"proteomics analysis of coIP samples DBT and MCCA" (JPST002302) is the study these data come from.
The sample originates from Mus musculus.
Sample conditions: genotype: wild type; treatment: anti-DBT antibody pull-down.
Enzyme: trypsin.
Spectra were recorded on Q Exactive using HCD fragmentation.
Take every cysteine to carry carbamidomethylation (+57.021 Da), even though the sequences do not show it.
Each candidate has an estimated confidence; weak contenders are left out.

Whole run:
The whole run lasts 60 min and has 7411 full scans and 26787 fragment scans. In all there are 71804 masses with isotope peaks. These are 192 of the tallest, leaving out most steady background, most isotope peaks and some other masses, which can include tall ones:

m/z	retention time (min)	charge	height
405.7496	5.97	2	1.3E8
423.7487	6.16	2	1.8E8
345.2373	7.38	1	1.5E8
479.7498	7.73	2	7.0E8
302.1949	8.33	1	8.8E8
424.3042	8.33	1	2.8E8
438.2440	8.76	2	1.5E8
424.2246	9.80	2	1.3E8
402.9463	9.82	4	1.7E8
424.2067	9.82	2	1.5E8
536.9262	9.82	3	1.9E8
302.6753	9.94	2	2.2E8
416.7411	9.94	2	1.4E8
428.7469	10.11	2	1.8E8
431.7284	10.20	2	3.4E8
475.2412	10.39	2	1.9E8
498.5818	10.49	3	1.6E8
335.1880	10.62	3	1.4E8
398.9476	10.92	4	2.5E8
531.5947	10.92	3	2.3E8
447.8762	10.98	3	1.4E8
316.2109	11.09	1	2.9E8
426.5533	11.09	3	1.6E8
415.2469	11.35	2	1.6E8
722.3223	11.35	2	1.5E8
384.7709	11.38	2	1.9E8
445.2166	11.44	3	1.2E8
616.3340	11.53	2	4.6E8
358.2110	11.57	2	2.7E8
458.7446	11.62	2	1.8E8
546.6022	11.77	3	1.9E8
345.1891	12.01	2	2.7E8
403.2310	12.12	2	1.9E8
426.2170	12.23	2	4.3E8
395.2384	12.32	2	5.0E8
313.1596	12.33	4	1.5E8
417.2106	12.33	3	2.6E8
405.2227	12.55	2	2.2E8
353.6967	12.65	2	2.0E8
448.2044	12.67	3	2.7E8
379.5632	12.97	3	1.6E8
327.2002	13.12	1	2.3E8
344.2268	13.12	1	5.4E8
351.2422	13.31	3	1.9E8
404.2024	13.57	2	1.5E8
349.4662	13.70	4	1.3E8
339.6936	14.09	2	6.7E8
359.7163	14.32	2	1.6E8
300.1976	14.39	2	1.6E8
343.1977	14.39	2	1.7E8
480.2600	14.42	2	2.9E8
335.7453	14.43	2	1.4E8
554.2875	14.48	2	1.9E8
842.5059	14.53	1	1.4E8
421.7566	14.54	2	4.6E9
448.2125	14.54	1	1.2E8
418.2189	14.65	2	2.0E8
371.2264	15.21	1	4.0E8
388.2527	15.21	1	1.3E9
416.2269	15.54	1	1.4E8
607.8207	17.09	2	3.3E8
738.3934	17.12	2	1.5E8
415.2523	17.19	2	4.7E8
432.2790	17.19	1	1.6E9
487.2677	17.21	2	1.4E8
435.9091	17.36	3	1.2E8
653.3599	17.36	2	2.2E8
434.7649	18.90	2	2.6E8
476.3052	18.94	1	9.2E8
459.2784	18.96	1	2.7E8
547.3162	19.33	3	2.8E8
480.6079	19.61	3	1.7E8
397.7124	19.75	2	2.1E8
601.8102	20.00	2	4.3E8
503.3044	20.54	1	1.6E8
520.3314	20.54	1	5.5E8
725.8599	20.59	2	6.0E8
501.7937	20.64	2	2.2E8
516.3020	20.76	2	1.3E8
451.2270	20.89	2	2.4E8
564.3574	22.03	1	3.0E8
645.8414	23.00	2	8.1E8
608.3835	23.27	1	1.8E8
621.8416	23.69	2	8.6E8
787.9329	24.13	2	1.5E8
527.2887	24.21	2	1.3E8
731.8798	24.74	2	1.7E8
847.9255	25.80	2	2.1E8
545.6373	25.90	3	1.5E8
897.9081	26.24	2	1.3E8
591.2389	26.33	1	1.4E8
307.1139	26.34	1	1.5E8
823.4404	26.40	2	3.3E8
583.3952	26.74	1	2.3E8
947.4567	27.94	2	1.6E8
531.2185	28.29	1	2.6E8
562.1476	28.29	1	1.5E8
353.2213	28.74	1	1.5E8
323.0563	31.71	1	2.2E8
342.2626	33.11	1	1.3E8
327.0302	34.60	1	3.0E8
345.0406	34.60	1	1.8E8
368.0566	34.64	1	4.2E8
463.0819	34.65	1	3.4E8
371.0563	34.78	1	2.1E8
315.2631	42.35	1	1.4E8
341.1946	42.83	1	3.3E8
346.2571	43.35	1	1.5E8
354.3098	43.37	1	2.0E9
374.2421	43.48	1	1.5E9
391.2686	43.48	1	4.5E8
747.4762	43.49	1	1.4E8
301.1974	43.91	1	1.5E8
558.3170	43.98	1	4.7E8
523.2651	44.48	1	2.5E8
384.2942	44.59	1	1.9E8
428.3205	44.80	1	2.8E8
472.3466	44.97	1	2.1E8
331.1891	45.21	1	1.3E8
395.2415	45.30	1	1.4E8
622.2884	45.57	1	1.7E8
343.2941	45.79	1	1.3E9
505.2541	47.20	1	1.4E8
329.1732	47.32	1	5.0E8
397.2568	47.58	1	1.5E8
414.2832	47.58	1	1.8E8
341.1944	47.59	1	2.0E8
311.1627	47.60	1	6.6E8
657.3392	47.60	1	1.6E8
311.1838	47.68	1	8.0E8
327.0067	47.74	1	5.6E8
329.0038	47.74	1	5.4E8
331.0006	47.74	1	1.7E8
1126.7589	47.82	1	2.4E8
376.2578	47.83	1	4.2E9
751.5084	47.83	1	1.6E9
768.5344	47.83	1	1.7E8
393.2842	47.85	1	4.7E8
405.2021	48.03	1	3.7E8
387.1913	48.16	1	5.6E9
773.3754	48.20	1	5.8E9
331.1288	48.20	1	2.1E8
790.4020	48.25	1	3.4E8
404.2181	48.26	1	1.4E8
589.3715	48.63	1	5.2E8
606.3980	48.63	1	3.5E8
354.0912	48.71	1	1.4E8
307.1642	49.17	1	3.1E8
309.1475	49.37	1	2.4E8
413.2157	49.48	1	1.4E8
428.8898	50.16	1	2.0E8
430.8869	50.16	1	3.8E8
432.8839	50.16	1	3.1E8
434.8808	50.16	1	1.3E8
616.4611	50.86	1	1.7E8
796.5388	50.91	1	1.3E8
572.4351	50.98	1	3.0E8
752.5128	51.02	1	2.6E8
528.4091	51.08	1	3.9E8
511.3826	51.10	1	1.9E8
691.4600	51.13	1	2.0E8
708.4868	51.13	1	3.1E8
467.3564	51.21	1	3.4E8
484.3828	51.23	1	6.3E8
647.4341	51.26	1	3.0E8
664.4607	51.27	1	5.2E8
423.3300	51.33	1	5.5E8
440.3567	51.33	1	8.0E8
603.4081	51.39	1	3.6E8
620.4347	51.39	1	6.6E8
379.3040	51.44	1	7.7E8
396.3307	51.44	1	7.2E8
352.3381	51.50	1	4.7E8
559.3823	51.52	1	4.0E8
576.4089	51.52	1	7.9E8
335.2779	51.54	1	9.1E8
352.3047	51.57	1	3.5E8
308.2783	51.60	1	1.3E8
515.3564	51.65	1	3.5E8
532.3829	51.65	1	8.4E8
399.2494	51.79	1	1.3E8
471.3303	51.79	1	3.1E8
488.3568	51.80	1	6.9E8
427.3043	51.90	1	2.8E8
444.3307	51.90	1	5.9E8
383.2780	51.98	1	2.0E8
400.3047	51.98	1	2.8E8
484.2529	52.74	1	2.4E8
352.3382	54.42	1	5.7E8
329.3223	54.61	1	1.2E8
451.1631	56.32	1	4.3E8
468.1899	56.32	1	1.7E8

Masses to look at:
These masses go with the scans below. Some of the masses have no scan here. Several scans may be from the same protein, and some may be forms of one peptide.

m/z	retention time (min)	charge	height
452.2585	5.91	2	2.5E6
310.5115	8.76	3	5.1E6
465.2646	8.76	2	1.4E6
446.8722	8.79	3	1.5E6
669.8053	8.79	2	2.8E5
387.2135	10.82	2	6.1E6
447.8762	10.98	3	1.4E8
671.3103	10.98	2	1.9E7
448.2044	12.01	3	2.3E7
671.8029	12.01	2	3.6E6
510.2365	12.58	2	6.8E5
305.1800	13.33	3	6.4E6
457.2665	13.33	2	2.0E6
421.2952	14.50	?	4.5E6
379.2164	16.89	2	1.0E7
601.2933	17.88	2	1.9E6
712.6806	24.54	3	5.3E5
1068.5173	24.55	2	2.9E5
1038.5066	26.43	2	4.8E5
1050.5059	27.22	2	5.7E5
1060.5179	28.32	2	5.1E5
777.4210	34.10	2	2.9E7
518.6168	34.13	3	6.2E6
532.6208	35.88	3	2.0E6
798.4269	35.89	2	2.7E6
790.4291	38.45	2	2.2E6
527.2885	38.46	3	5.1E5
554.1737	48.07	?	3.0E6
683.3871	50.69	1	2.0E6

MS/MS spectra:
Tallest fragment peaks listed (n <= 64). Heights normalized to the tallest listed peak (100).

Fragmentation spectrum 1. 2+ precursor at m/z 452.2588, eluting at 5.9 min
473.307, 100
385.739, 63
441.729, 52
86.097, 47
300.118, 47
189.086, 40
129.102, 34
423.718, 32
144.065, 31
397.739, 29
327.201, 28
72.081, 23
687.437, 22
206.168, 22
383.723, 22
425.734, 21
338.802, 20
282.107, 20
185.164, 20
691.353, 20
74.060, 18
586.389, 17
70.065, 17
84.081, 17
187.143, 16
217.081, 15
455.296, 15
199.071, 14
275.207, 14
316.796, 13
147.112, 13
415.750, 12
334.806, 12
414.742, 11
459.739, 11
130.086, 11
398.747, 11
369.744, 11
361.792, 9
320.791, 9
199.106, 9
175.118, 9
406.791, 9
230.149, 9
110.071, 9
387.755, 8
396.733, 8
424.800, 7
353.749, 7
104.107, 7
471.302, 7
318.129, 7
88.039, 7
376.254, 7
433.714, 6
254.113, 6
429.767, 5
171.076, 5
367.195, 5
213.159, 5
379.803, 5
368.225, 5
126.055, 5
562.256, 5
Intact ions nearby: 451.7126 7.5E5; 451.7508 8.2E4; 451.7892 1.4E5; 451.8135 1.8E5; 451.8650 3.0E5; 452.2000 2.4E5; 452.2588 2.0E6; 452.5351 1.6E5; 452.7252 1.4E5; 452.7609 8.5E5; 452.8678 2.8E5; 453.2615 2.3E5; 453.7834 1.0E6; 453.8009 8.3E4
Peak assignments: -
Suggested sequence: no confident match

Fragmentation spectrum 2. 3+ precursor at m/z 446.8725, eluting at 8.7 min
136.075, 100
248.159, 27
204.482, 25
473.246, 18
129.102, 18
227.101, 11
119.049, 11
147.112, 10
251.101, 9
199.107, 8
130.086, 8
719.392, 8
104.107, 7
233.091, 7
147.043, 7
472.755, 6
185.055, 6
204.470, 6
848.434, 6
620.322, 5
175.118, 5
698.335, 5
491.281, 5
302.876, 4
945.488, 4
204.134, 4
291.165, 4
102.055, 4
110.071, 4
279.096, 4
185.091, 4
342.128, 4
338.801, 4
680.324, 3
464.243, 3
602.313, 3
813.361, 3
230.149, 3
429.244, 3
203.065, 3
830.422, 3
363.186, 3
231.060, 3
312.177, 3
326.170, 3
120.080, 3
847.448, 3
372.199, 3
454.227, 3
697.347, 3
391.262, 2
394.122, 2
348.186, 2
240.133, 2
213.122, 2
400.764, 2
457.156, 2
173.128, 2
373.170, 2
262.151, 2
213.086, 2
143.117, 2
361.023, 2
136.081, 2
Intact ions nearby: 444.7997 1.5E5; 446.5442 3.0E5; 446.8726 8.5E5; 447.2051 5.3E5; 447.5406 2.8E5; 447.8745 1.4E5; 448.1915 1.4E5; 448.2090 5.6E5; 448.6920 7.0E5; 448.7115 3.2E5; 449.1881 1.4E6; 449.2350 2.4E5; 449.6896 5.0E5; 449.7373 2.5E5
Peak assignments: 147.112 is y1 | 248.159 is y2 | 363.186 is y3 | 491.281 is y4 | 620.322 is y5 | 719.392 is y6 | 848.434 is y7 | 945.488 is y8 | 473.246 is y8^2 | 279.096 is b2 | 394.122 is b3 | 129.102 is y1-18 | 130.086 is y1-17 | 230.149 is y2-18 | 602.313 is y5-18 | 830.422 is y7-18 | 464.243 is y8-18^2 | 251.101 is a2 | 185.091 is int DP-28 | 199.107 is int PE-28 | 203.065 is int DD-28 | 213.086 is int DP | 227.101 is int PE | 231.060 is int DD | 326.170 is int PEV | 342.128 is int DPE | 373.170 is int Q(+0.98)KD | 457.156 is int DDPE | 698.335 is int PEVQ(+0.98)KD | 102.055 is imm. E | 136.075 is imm. Y
Suggested sequence: YDDPEVQ(+0.98)KDTK
Confidence in the match: confident, 99%
Protein: Stress-70 protein, mitochondrial (Hspa9, P38647)

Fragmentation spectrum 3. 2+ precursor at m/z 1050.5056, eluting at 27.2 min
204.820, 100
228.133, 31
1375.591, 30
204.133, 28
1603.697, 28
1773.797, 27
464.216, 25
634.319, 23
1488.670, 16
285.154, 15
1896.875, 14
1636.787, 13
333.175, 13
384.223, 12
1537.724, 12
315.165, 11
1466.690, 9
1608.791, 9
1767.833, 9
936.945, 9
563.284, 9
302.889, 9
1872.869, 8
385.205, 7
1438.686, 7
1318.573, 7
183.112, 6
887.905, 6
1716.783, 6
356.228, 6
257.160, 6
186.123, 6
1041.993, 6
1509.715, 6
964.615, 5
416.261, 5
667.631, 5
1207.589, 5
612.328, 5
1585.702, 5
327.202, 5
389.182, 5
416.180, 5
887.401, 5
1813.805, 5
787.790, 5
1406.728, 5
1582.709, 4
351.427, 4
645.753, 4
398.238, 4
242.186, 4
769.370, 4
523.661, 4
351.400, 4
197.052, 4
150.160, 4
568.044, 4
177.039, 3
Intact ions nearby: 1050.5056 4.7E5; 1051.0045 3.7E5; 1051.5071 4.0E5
Peak assignments: -
Suggested sequence: unassigned

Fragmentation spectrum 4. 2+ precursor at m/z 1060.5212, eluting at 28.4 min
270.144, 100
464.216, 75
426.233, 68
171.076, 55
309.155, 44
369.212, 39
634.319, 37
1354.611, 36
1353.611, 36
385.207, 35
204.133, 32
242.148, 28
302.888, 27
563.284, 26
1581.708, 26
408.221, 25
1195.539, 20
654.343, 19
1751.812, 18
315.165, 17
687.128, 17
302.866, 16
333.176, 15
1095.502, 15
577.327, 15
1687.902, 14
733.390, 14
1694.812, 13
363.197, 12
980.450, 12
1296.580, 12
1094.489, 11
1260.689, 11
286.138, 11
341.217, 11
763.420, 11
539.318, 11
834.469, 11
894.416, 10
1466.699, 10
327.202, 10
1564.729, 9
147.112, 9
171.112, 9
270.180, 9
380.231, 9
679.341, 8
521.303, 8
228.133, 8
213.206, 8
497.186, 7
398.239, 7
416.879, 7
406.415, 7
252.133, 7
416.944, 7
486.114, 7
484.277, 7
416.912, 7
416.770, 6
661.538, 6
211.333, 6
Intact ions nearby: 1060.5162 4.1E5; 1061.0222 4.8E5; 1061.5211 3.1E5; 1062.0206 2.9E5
Peak assignments: 147.112 is y1 | 204.133 is y2 | 333.176 is y3 | 464.216 is y4 | 563.284 is y5 | 634.319 is y6 | 733.390 is y7 | 980.450 is y9 | 1094.489 is y10 | 1195.539 is y11 | 1296.580 is y12 | 1353.611 is y13 | 1466.699 is y14 | 1581.708 is y15 | 1694.812 is y16 | 1751.812 is y17 | 171.076 is b2 | 270.144 is b3 | 369.212 is b4 | 426.233 is b5 | 539.318 is b6 | 654.343 is b7 | 315.165 is y3-18 | 252.133 is b3-18 | 408.221 is b5-18 | 521.303 is b6-18 | 242.148 is a3 | 341.217 is a4 | 398.239 is a5 | 171.112 is int AV | 270.180 is int AVV | 286.138 is int GID | 327.202 is int AVVG | 385.207 is int VGID | 1095.502 is y10 M+1 | 1354.611 is y13 M+1
Suggested sequence: (+42.01)-GAVVGIDLGTTNSCVAVMEGK
Confidence in the match: leaning, 80%
Protein: Stress-70 protein, mitochondrial (Hspa9, P38647), if the peptide is right

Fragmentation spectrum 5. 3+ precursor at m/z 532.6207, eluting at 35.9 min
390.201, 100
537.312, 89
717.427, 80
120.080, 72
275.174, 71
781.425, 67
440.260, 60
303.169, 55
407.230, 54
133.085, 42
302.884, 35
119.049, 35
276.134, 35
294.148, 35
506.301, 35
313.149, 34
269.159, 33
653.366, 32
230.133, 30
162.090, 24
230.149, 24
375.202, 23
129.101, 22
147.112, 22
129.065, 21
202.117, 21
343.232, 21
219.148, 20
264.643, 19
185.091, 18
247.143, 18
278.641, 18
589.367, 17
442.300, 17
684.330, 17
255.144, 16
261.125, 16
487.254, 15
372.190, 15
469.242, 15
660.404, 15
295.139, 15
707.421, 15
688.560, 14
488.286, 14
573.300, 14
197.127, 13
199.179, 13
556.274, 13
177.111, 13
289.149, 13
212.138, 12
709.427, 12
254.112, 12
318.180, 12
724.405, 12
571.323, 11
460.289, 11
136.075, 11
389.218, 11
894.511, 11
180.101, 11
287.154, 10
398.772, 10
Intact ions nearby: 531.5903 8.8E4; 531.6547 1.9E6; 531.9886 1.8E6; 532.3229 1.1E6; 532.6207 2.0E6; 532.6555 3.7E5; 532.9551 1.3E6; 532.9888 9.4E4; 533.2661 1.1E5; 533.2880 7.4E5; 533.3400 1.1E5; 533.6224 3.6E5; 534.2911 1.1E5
Peak assignments: 147.112 is y1 | 294.148 is y2 | 407.230 is y3 | 506.301 is y4 | 653.366 is y5 | 724.405 is y6 | 781.425 is y7 | 894.511 is y8 | 303.169 is b2 | 390.201 is b3 | 487.254 is b4 | 129.101 is y1-18 | 230.149 is y2-64 | 343.232 is y3-64 | 389.218 is y3-18 | 442.300 is y4-64 | 488.286 is y4-18 | 589.367 is y5-64 | 660.404 is y6-64 | 717.427 is y7-64 | 372.190 is b3-18 | 469.242 is b4-18 | 556.274 is b5-18 | 684.330 is b6-18 | 275.174 is a2 | 276.134 is int GAF | 295.139 is int PSQ-18 | 313.149 is int PSQ | 318.180 is int AFV | 375.202 is int GAFV | 120.080 is imm. F | 136.075 is imm. Y
Suggested sequence: (+26.02)-LYSPSQIGAFVLM(+15.99)K
Confidence in the match: fairly confident, 90%
Protein: Stress-70 protein, mitochondrial (Hspa9, P38647)

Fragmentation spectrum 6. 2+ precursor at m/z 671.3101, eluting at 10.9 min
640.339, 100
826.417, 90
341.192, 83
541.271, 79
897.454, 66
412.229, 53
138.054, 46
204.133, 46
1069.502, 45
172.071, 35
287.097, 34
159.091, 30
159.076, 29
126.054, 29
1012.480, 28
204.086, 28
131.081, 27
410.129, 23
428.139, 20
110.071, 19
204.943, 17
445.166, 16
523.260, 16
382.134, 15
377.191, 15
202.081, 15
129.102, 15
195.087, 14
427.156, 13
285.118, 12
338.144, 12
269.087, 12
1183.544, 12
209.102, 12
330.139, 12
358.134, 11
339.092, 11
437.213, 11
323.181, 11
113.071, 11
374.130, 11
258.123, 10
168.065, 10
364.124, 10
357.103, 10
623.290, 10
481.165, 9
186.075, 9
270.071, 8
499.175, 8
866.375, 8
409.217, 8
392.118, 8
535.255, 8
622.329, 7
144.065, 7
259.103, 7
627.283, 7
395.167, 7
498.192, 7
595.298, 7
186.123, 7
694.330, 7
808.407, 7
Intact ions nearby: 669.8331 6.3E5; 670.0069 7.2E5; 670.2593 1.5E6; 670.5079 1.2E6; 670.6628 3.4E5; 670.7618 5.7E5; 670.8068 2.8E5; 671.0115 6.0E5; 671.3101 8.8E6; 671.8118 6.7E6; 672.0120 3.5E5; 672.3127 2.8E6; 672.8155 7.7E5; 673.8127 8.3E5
Peak assignments: 204.133 is y2 | 341.192 is y3 | 412.229 is y4 | 541.271 is y5 | 640.339 is y6 | 826.417 is y7 | 897.454 is y8 | 1012.480 is y9 | 1069.502 is y10 | 535.255 is y10^2 | 1183.544 is y11 | 159.076 is b2 | 330.139 is b4 | 445.166 is b5 | 129.102 is y1-18 | 186.123 is y2-18 | 323.181 is y3-18 | 523.260 is y5-18 | 622.329 is y6-18 | 808.407 is y7-18 | 627.283 is y12-17^2 | 427.156 is b5-18 | 428.139 is b5-17 | 498.192 is b6-18 | 499.175 is b6-17 | 131.081 is a2 | 172.071 is int NG | 195.087 is int HG | 202.081 is int SN | 209.102 is int AH | 258.123 is int AW | 259.103 is int SNG | 287.097 is int NGD | 338.144 is int EAH | 358.134 is int NGDA | 374.130 is int SNGD | 395.167 is int EAHG | 437.213 is int VEAH | 110.071 is imm. H | 159.091 is imm. W
Suggested sequence: ASNGDAWVEAHGK
Confidence in the match: confident, 99%
Protein: Stress-70 protein, mitochondrial (Hspa9, P38647)

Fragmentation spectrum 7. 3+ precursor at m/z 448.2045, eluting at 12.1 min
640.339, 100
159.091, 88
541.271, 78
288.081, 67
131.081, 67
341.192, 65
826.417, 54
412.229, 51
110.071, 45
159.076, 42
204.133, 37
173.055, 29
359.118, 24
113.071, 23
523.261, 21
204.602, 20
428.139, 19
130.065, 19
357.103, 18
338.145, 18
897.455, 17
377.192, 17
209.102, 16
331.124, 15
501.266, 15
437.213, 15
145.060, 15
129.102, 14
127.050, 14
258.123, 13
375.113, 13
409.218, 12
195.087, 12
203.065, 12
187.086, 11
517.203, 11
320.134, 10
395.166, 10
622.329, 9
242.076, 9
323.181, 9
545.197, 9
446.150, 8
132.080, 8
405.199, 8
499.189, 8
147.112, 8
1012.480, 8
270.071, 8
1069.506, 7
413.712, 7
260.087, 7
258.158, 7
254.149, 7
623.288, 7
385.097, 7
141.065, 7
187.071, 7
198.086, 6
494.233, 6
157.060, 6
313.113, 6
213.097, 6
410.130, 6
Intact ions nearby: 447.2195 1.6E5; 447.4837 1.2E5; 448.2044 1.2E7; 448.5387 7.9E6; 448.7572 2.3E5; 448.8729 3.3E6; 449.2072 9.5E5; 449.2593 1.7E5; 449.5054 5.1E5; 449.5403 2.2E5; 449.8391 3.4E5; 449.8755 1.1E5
Compared with scan 6, the neutral mass is about 0.99 Da heavier. The peaks in common include scan 6's y3, y4, y5, y6, y7, y8, y9 and y10. Shifted by that mass: that scan's b4 to 331.124, b5 to 446.150.
Peak assignments: 147.112 is y1 | 204.133 is y2 | 341.192 is y3 | 412.229 is y4 | 541.271 is y5 | 640.339 is y6 | 826.417 is y7 | 413.712 is y7^2 | 897.455 is y8 | 1012.480 is y9 | 1069.506 is y10 | 159.076 is b2 | 331.124 is b4 | 446.150 is b5 | 129.102 is y1-18 | 323.181 is y3-18 | 523.261 is y5-18 | 622.329 is y6-18 | 405.199 is y7-17^2 | 141.065 is b2-18 | 313.113 is b4-18 | 428.139 is b5-18 | 131.081 is a2 | 145.060 is int N(+0.98)G-28 | 173.055 is int N(+0.98)G | 187.071 is int DA | 195.087 is int HG | 203.065 is int SN(+0.98) | 209.102 is int AH | 242.076 is int SN(+0.98)G-18 | 258.123 is int AW | 260.087 is int SN(+0.98)G | 288.081 is int N(+0.98)GD | 320.134 is int EAH-18 | 338.145 is int EAH | 359.118 is int N(+0.98)GDA | 375.113 is int SN(+0.98)GD | 395.166 is int EAHG | 437.213 is int VEAH | 110.071 is imm. H | 159.091 is imm. W
Suggested sequence: ASN(+0.98)GDAWVEAHGK
Confidence in the match: confident, 98%
Protein: Stress-70 protein, mitochondrial (Hspa9, P38647)

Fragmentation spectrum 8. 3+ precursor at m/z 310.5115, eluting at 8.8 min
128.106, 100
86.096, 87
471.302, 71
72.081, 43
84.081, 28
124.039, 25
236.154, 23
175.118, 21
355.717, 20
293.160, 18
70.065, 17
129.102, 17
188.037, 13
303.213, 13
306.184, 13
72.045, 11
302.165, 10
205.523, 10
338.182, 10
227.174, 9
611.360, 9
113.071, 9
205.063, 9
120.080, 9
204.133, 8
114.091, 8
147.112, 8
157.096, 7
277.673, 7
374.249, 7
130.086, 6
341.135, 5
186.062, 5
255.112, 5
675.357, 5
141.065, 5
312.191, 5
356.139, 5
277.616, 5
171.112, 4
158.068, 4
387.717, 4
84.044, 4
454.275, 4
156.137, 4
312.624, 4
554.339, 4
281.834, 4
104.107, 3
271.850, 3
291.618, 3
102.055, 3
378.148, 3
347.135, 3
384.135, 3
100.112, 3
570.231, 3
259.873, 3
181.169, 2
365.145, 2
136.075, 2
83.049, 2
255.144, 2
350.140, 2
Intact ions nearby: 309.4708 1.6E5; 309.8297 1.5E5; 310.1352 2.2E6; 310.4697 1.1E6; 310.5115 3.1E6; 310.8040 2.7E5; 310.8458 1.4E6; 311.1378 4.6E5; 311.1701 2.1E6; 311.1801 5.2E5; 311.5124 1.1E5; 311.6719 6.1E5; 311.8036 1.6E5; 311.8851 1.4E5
Peak assignments: 175.118 is y1 | 303.213 is y2 | 374.249 is y3 | 471.302 is y4 | 236.154 is y4^2 | 675.357 is y6 | 338.182 is y6^2 | 387.717 is y7^2 | 312.191 is b3 | 454.275 is y4-17 | 554.339 is y5-64 | 611.360 is y6-64 | 306.184 is y6-64^2 | 355.717 is y7-64^2 | 128.106 is a1 | 227.174 is a2 | 129.102 is int VG-28 | 157.096 is int VG | 205.063 is int GM(+15.99) | 70.065 is imm. P | 72.081 is imm. V | 84.081 is imm. K-17 | 86.096 is imm. L/I
Suggested sequence: (+42.01)-LVGM(+15.99)PAKR
Confidence in the match: fairly confident, 90%
Protein: Stress-70 protein, mitochondrial (Hspa9, P38647)

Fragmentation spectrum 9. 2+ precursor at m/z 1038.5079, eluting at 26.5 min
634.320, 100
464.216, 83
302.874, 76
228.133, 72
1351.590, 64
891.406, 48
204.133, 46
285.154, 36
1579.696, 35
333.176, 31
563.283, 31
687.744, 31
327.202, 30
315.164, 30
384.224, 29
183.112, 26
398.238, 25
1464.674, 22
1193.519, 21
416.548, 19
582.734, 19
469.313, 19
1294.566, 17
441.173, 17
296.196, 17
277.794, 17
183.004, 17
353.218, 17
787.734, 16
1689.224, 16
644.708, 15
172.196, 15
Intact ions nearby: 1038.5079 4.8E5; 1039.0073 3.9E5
Peak assignments: 204.133 is y2 | 315.164 is y3 | 891.406 is y8 | 1193.519 is y11 | 1294.566 is y12 | 1351.590 is y13 | 1464.674 is y14 | 1579.696 is y15 | 228.133 is b3 | 327.202 is b4 | 384.224 is b5
Suggested sequence: GAVVGIDLGTTNSCVAVM(+15.99)E(-18.01)GK
Confidence in the match: tentative, 45%
Runners-up: GAVVGIDLGTT(-18.01)NSCVAVM(+15.99)EGK, doubtful, 15%; GAVVGIDLGTTNS(-18.01)CVAVM(+15.99)EGK, doubtful, 15%
The doubt is over which residue is modified.
Protein: Stress-70 protein, mitochondrial (Hspa9, P38647), if the peptide is right

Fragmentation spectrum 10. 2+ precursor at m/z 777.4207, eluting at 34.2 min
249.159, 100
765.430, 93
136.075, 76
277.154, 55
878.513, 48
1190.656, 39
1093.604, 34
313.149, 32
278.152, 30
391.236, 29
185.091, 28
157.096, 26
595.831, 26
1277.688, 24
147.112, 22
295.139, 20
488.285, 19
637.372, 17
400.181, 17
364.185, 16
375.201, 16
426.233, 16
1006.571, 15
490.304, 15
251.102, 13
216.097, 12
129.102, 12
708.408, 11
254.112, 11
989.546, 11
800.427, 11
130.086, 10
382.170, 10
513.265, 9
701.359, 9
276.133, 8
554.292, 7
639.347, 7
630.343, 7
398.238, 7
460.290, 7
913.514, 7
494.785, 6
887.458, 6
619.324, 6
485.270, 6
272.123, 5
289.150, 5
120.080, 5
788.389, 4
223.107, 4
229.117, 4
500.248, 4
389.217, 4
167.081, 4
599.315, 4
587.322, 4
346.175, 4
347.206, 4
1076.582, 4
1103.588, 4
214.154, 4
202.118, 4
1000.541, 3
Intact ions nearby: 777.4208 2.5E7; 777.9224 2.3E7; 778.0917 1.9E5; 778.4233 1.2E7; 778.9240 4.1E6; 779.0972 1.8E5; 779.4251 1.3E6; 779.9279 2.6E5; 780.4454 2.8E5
Peak assignments: 147.112 is y1 | 278.152 is y2 | 391.236 is y3 | 490.304 is y4 | 637.372 is y5 | 708.408 is y6 | 765.430 is y7 | 878.513 is y8 | 1006.571 is y9 | 1093.604 is y10 | 1190.656 is y11 | 595.831 is y11^2 | 1277.688 is y12 | 639.347 is y12^2 | 277.154 is b2 | 364.185 is b3 | 129.102 is y1-18 | 130.086 is y1-17 | 989.546 is y9-17 | 1076.582 is y10-17 | 587.322 is y11-17^2 | 630.343 is y12-18^2 | 346.175 is b3-18 | 249.159 is a2 | 157.096 is int SP-28 | 167.081 is int SP-18 | 185.091 is int SP | 216.097 is int SQ | 223.107 is int YS-28 | 251.102 is int YS | 254.112 is int SPS-18 | 272.123 is int SPS | 276.133 is int GAF | 295.139 is int PSQ-18 | 313.149 is int PSQ | 375.201 is int GAFV | 389.217 is int IGAF | 400.181 is int SPSQ | 426.233 is int PSQI | 554.292 is int PSQIGA | 120.080 is imm. F | 136.075 is imm. Y
Suggested sequence: LYSPSQIGAFVLMK
Confidence in the match: confident, 99%
Protein: Stress-70 protein, mitochondrial (Hspa9, P38647)

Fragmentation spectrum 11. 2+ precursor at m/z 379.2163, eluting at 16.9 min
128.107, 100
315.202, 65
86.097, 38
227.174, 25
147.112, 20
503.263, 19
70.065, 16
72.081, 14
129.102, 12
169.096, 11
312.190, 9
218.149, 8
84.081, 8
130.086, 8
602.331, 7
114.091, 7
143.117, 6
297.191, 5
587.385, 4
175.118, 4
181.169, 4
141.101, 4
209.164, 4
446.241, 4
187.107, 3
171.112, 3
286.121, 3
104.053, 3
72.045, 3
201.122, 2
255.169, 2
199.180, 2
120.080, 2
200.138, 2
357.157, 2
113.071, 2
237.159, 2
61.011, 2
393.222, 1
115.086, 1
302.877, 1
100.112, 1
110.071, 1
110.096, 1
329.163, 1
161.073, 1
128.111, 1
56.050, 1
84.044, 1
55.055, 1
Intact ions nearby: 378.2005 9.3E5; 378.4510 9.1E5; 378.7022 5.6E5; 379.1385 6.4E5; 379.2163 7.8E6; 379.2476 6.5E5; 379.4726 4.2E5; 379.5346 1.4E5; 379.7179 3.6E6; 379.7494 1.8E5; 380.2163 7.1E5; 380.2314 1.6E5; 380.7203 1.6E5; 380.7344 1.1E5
Peak assignments: 147.112 is y1 | 218.149 is y2 | 315.202 is y3 | 446.241 is y4 | 503.263 is y5 | 602.331 is y6 | 255.169 is b2 | 312.190 is b3 | 129.102 is y1-18 | 130.086 is y1-17 | 200.138 is y2-18 | 201.122 is y2-17 | 297.191 is y3-18 | 237.159 is b2-18 | 128.107 is a1 | 227.174 is a2 | 141.101 is int PA-28 | 169.096 is int PA | 286.121 is int GMP | 357.157 is int GMPA | 70.065 is imm. P | 72.081 is imm. V | 84.081 is imm. K-17 | 86.097 is imm. L/I | 104.053 is imm. M
Suggested sequence: (+42.01)-LVGMPAK
Confidence in the match: fairly confident, 90%
Protein: Stress-70 protein, mitochondrial (Hspa9, P38647)

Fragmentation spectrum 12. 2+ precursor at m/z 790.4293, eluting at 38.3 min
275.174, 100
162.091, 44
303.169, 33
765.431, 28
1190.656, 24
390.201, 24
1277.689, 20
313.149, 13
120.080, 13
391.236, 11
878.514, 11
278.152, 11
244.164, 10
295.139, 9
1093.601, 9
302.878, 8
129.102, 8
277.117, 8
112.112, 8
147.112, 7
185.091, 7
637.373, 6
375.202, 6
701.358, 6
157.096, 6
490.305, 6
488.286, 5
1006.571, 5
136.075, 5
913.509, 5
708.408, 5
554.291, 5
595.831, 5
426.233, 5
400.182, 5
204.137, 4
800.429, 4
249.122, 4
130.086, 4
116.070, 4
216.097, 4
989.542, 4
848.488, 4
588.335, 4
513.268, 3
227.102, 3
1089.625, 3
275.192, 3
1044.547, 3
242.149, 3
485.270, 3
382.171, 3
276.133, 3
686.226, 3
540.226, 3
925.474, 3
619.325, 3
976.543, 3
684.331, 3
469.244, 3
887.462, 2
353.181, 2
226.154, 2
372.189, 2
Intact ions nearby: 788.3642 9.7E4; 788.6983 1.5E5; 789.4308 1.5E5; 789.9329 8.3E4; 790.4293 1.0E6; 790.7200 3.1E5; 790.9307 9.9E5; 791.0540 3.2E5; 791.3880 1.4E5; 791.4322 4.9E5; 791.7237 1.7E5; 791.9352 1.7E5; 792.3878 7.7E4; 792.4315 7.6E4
Against scan 5, the neutral mass is about 16.00 Da lighter. Recurring here: that scan's b2, b3 and y1. Shifted by that mass: scan 5's y2 to 278.152, y3 to 391.236, y4 to 490.305, y5 to 637.373, y6 to 708.408.
Peak assignments: 147.112 is y1 | 278.152 is y2 | 391.236 is y3 | 490.305 is y4 | 637.373 is y5 | 708.408 is y6 | 765.431 is y7 | 878.514 is y8 | 1006.571 is y9 | 1093.601 is y10 | 1190.656 is y11 | 595.831 is y11^2 | 1277.689 is y12 | 303.169 is b2 | 390.201 is b3 | 129.102 is y1-18 | 130.086 is y1-17 | 989.542 is y9-17 | 372.189 is b3-18 | 469.244 is b4-18 | 684.331 is b6-18 | 925.474 is b9-18 | 112.112 is a1 | 275.174 is a2 | 157.096 is int SP-28 | 185.091 is int SP | 216.097 is int SQ | 242.149 is int QI | 276.133 is int GAF | 295.139 is int PSQ-18 | 313.149 is int PSQ | 375.202 is int GAFV | 400.182 is int SPSQ | 426.233 is int PSQI | 554.291 is int PSQIGA | 120.080 is imm. F | 136.075 is imm. Y
Suggested sequence: (+26.02)-LYSPSQIGAFVLMK
Confidence in the match: fairly confident, 85%
Protein: Stress-70 protein, mitochondrial (Hspa9, P38647)

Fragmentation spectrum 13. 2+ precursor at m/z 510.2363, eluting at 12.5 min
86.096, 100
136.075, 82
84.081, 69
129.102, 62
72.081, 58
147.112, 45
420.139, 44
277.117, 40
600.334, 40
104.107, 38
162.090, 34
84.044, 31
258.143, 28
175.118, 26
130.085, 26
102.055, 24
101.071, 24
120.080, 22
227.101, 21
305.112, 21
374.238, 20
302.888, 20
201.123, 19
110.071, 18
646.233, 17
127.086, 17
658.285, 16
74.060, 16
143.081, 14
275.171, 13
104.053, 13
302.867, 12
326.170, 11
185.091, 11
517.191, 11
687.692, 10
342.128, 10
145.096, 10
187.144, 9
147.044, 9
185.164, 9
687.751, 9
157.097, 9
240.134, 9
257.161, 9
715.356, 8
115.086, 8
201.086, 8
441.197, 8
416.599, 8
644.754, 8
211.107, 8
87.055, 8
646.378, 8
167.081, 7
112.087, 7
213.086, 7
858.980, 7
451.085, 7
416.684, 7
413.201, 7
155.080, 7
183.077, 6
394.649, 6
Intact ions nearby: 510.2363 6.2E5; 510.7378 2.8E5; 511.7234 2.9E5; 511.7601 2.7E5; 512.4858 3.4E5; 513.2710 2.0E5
Peak assignments: 147.112 is y1 | 275.171 is y2 | 374.238 is y3 | 600.334 is y5 | 715.356 is y6 | 305.112 is b2 | 420.139 is b3 | 517.191 is b4 | 646.233 is b5 | 129.102 is y1-18 | 130.085 is y1-17 | 257.161 is y2-18 | 258.143 is y2-17 | 162.090 is a1 | 277.117 is a2 | 326.170 is int PEV | 342.128 is int DPE | 441.197 is int DPEV | 72.081 is imm. V | 84.044 is imm. E-18 | 84.081 is imm. K-17 | 101.071 is imm. Q | 102.055 is imm. E | 136.075 is imm. Y
Suggested sequence: (+26.02)-YDDPEVQK
Confidence in the match: fairly confident, 90%
Protein: Stress-70 protein, mitochondrial (Hspa9, P38647)

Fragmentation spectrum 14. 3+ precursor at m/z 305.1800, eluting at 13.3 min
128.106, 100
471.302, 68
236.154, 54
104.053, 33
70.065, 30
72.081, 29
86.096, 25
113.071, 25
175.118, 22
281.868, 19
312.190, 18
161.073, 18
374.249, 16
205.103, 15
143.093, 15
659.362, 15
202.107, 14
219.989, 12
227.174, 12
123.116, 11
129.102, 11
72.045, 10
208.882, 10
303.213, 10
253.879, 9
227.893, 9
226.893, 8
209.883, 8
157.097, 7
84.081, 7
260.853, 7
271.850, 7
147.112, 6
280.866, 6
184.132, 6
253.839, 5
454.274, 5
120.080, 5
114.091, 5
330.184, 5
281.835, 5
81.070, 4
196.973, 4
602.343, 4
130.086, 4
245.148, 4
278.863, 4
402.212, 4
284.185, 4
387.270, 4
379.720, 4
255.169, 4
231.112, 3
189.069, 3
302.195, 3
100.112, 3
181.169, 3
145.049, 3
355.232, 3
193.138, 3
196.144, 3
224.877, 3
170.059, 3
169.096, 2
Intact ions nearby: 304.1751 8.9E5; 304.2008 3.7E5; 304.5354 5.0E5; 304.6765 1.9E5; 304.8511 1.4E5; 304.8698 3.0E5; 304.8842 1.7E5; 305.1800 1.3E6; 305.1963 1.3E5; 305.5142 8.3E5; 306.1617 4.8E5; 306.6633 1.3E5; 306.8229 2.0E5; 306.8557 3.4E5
Compared with scan 8, the neutral mass is about 15.99 Da lighter. Shared peaks include that scan's b3, y1, y2, y3, y4 and y4^2. Moved by the same mass, divided by the ion's charge: scan 8's y6 to 659.362, y6^2 to 330.184, y7^2 to 379.720.
Peak assignments: 175.118 is y1 | 303.213 is y2 | 374.249 is y3 | 471.302 is y4 | 236.154 is y4^2 | 602.343 is y5 | 659.362 is y6 | 330.184 is y6^2 | 379.720 is y7^2 | 255.169 is b2 | 312.190 is b3 | 454.274 is y4-17 | 128.106 is a1 | 227.174 is a2 | 129.102 is int VG-28 | 157.097 is int VG | 161.073 is int GM-28 | 169.096 is int PA | 189.069 is int GM | 70.065 is imm. P | 72.081 is imm. V | 84.081 is imm. K-17 | 86.096 is imm. L/I | 104.053 is imm. M
Suggested sequence: (+42.01)-LVGMPAKR
Confidence in the match: fairly confident, 90%
Protein: Stress-70 protein, mitochondrial (Hspa9, P38647)

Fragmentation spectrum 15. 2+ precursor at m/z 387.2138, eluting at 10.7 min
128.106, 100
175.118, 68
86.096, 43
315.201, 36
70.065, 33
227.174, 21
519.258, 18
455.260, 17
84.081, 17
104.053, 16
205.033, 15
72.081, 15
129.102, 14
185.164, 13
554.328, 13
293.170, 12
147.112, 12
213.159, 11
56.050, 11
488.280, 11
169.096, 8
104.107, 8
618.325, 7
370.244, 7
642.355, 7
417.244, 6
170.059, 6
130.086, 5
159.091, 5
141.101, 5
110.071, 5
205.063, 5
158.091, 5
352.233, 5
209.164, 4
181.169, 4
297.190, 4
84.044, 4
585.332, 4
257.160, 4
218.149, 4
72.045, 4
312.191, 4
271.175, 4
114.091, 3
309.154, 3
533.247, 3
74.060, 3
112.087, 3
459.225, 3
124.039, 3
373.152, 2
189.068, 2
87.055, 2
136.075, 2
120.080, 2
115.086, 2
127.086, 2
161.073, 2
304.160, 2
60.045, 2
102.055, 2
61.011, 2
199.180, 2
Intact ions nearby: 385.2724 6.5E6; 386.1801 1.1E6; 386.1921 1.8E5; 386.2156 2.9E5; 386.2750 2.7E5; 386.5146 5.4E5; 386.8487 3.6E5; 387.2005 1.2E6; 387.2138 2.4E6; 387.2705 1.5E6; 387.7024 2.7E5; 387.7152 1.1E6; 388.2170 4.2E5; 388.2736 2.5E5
Compared with scan 11, the neutral mass is about 16.00 Da heavier. The peaks in common include scan 11's b3, y1, y2 and y3. Shifted by that mass: that scan's y5 to 519.258, y6 to 618.325.
Peak assignments: 147.112 is y1 | 218.149 is y2 | 315.201 is y3 | 519.258 is y5 | 618.325 is y6 | 312.191 is b3 | 459.225 is b4 | 129.102 is y1-18 | 130.086 is y1-17 | 297.190 is y3-18 | 455.260 is y5-64 | 554.328 is y6-64 | 128.106 is a1 | 227.174 is a2 | 141.101 is int PA-28 | 169.096 is int PA | 205.063 is int GM(+15.99) | 373.152 is int GM(+15.99)PA | 70.065 is imm. P | 72.081 is imm. V | 84.081 is imm. K-17 | 86.096 is imm. L/I | 104.053 is imm. M
Suggested sequence: (+42.01)-LVGM(+15.99)PAK
Confidence in the match: fairly confident, 90%
Protein: Stress-70 protein, mitochondrial (Hspa9, P38647)

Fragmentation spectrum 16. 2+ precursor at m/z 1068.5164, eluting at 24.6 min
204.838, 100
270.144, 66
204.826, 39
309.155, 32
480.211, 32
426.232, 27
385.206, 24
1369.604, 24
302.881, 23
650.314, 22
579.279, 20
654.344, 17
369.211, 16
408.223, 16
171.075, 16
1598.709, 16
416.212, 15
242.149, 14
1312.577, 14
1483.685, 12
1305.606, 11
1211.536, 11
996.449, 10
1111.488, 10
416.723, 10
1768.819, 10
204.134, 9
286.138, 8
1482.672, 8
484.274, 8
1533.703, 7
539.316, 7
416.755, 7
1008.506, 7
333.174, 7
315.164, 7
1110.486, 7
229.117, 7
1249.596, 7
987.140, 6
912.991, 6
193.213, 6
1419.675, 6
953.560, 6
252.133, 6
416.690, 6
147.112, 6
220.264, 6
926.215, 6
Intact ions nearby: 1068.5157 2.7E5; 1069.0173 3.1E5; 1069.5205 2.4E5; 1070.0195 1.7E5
Peak assignments: 147.112 is y1 | 204.134 is y2 | 333.174 is y3 | 480.211 is y4 | 579.279 is y5 | 650.314 is y6 | 996.449 is y9 | 1110.486 is y10 | 1211.536 is y11 | 1312.577 is y12 | 1369.604 is y13 | 1482.672 is y14 | 171.075 is b2 | 270.144 is b3 | 369.211 is b4 | 426.232 is b5 | 539.316 is b6 | 654.344 is b7 | 315.164 is y3-18 | 416.212 is y4-64 | 1305.606 is y13-64 | 252.133 is b3-18 | 408.223 is b5-18 | 242.149 is a3 | 229.117 is int ID | 286.138 is int GID | 385.206 is int VGID | 1483.685 is y14 M+1
Suggested sequence: (+42.01)-GAVVGIDLGTTNSCVAVM(+15.99)EGK
Confidence in the match: fairly confident, 85%
Protein: Stress-70 protein, mitochondrial (Hspa9, P38647)

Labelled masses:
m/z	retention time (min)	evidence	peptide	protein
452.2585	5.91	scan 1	unknown	-
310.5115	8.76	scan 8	(+42.01)-LVGM(+15.99)PAKR	Hspa9
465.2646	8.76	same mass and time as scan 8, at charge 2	(+42.01)-LVGM(+15.99)PAKR	Hspa9
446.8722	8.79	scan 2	YDDPEVQ(+0.98)KDTK	Hspa9
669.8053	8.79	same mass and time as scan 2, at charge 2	YDDPEVQ(+0.98)KDTK	Hspa9
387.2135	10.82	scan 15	(+42.01)-LVGM(+15.99)PAK	Hspa9
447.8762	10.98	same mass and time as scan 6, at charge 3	ASNGDAWVEAHGK	Hspa9
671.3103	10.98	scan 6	ASNGDAWVEAHGK	Hspa9
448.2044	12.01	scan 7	ASN(+0.98)GDAWVEAHGK	Hspa9
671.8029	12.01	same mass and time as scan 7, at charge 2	ASN(+0.98)GDAWVEAHGK	Hspa9
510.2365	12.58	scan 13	(+26.02)-YDDPEVQK	Hspa9
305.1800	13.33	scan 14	(+42.01)-LVGMPAKR	Hspa9
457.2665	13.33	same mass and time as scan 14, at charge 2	(+42.01)-LVGMPAKR	Hspa9
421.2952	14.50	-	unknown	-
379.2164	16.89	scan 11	(+42.01)-LVGMPAK	Hspa9
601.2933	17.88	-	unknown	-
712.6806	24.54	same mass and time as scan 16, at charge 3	(+42.01)-GAVVGIDLGTTNSCVAVM(+15.99)EGK	Hspa9
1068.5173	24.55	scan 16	(+42.01)-GAVVGIDLGTTNSCVAVM(+15.99)EGK	Hspa9
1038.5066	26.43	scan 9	GAVVGIDLGTTNSCVAVM(+15.99)E(-18.01)GK (only a guess)	Hspa9, if the peptide is right
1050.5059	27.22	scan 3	unknown	-
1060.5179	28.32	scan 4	(+42.01)-GAVVGIDLGTTNSCVAVMEGK (uncertain)	Hspa9, if the peptide is right
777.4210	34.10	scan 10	LYSPSQIGAFVLMK	Hspa9
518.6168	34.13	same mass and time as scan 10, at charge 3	LYSPSQIGAFVLMK	Hspa9
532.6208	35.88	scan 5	(+26.02)-LYSPSQIGAFVLM(+15.99)K	Hspa9
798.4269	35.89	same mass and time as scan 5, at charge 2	(+26.02)-LYSPSQIGAFVLM(+15.99)K	Hspa9
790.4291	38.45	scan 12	(+26.02)-LYSPSQIGAFVLMK	Hspa9
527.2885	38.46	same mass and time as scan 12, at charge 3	(+26.02)-LYSPSQIGAFVLMK	Hspa9
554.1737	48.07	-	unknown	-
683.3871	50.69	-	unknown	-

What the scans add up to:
- Scans 2, 5, 6, 7, 8, 10, 11, 12, 13, 14, 15 and 16: 7 peptides of Stress-70 protein, mitochondrial (Hspa9, P38647). These scans cover residues 53-73, 100-107, 128-138 and 147-173 of its 679 residues. Scans 4 and 9 may belong here too.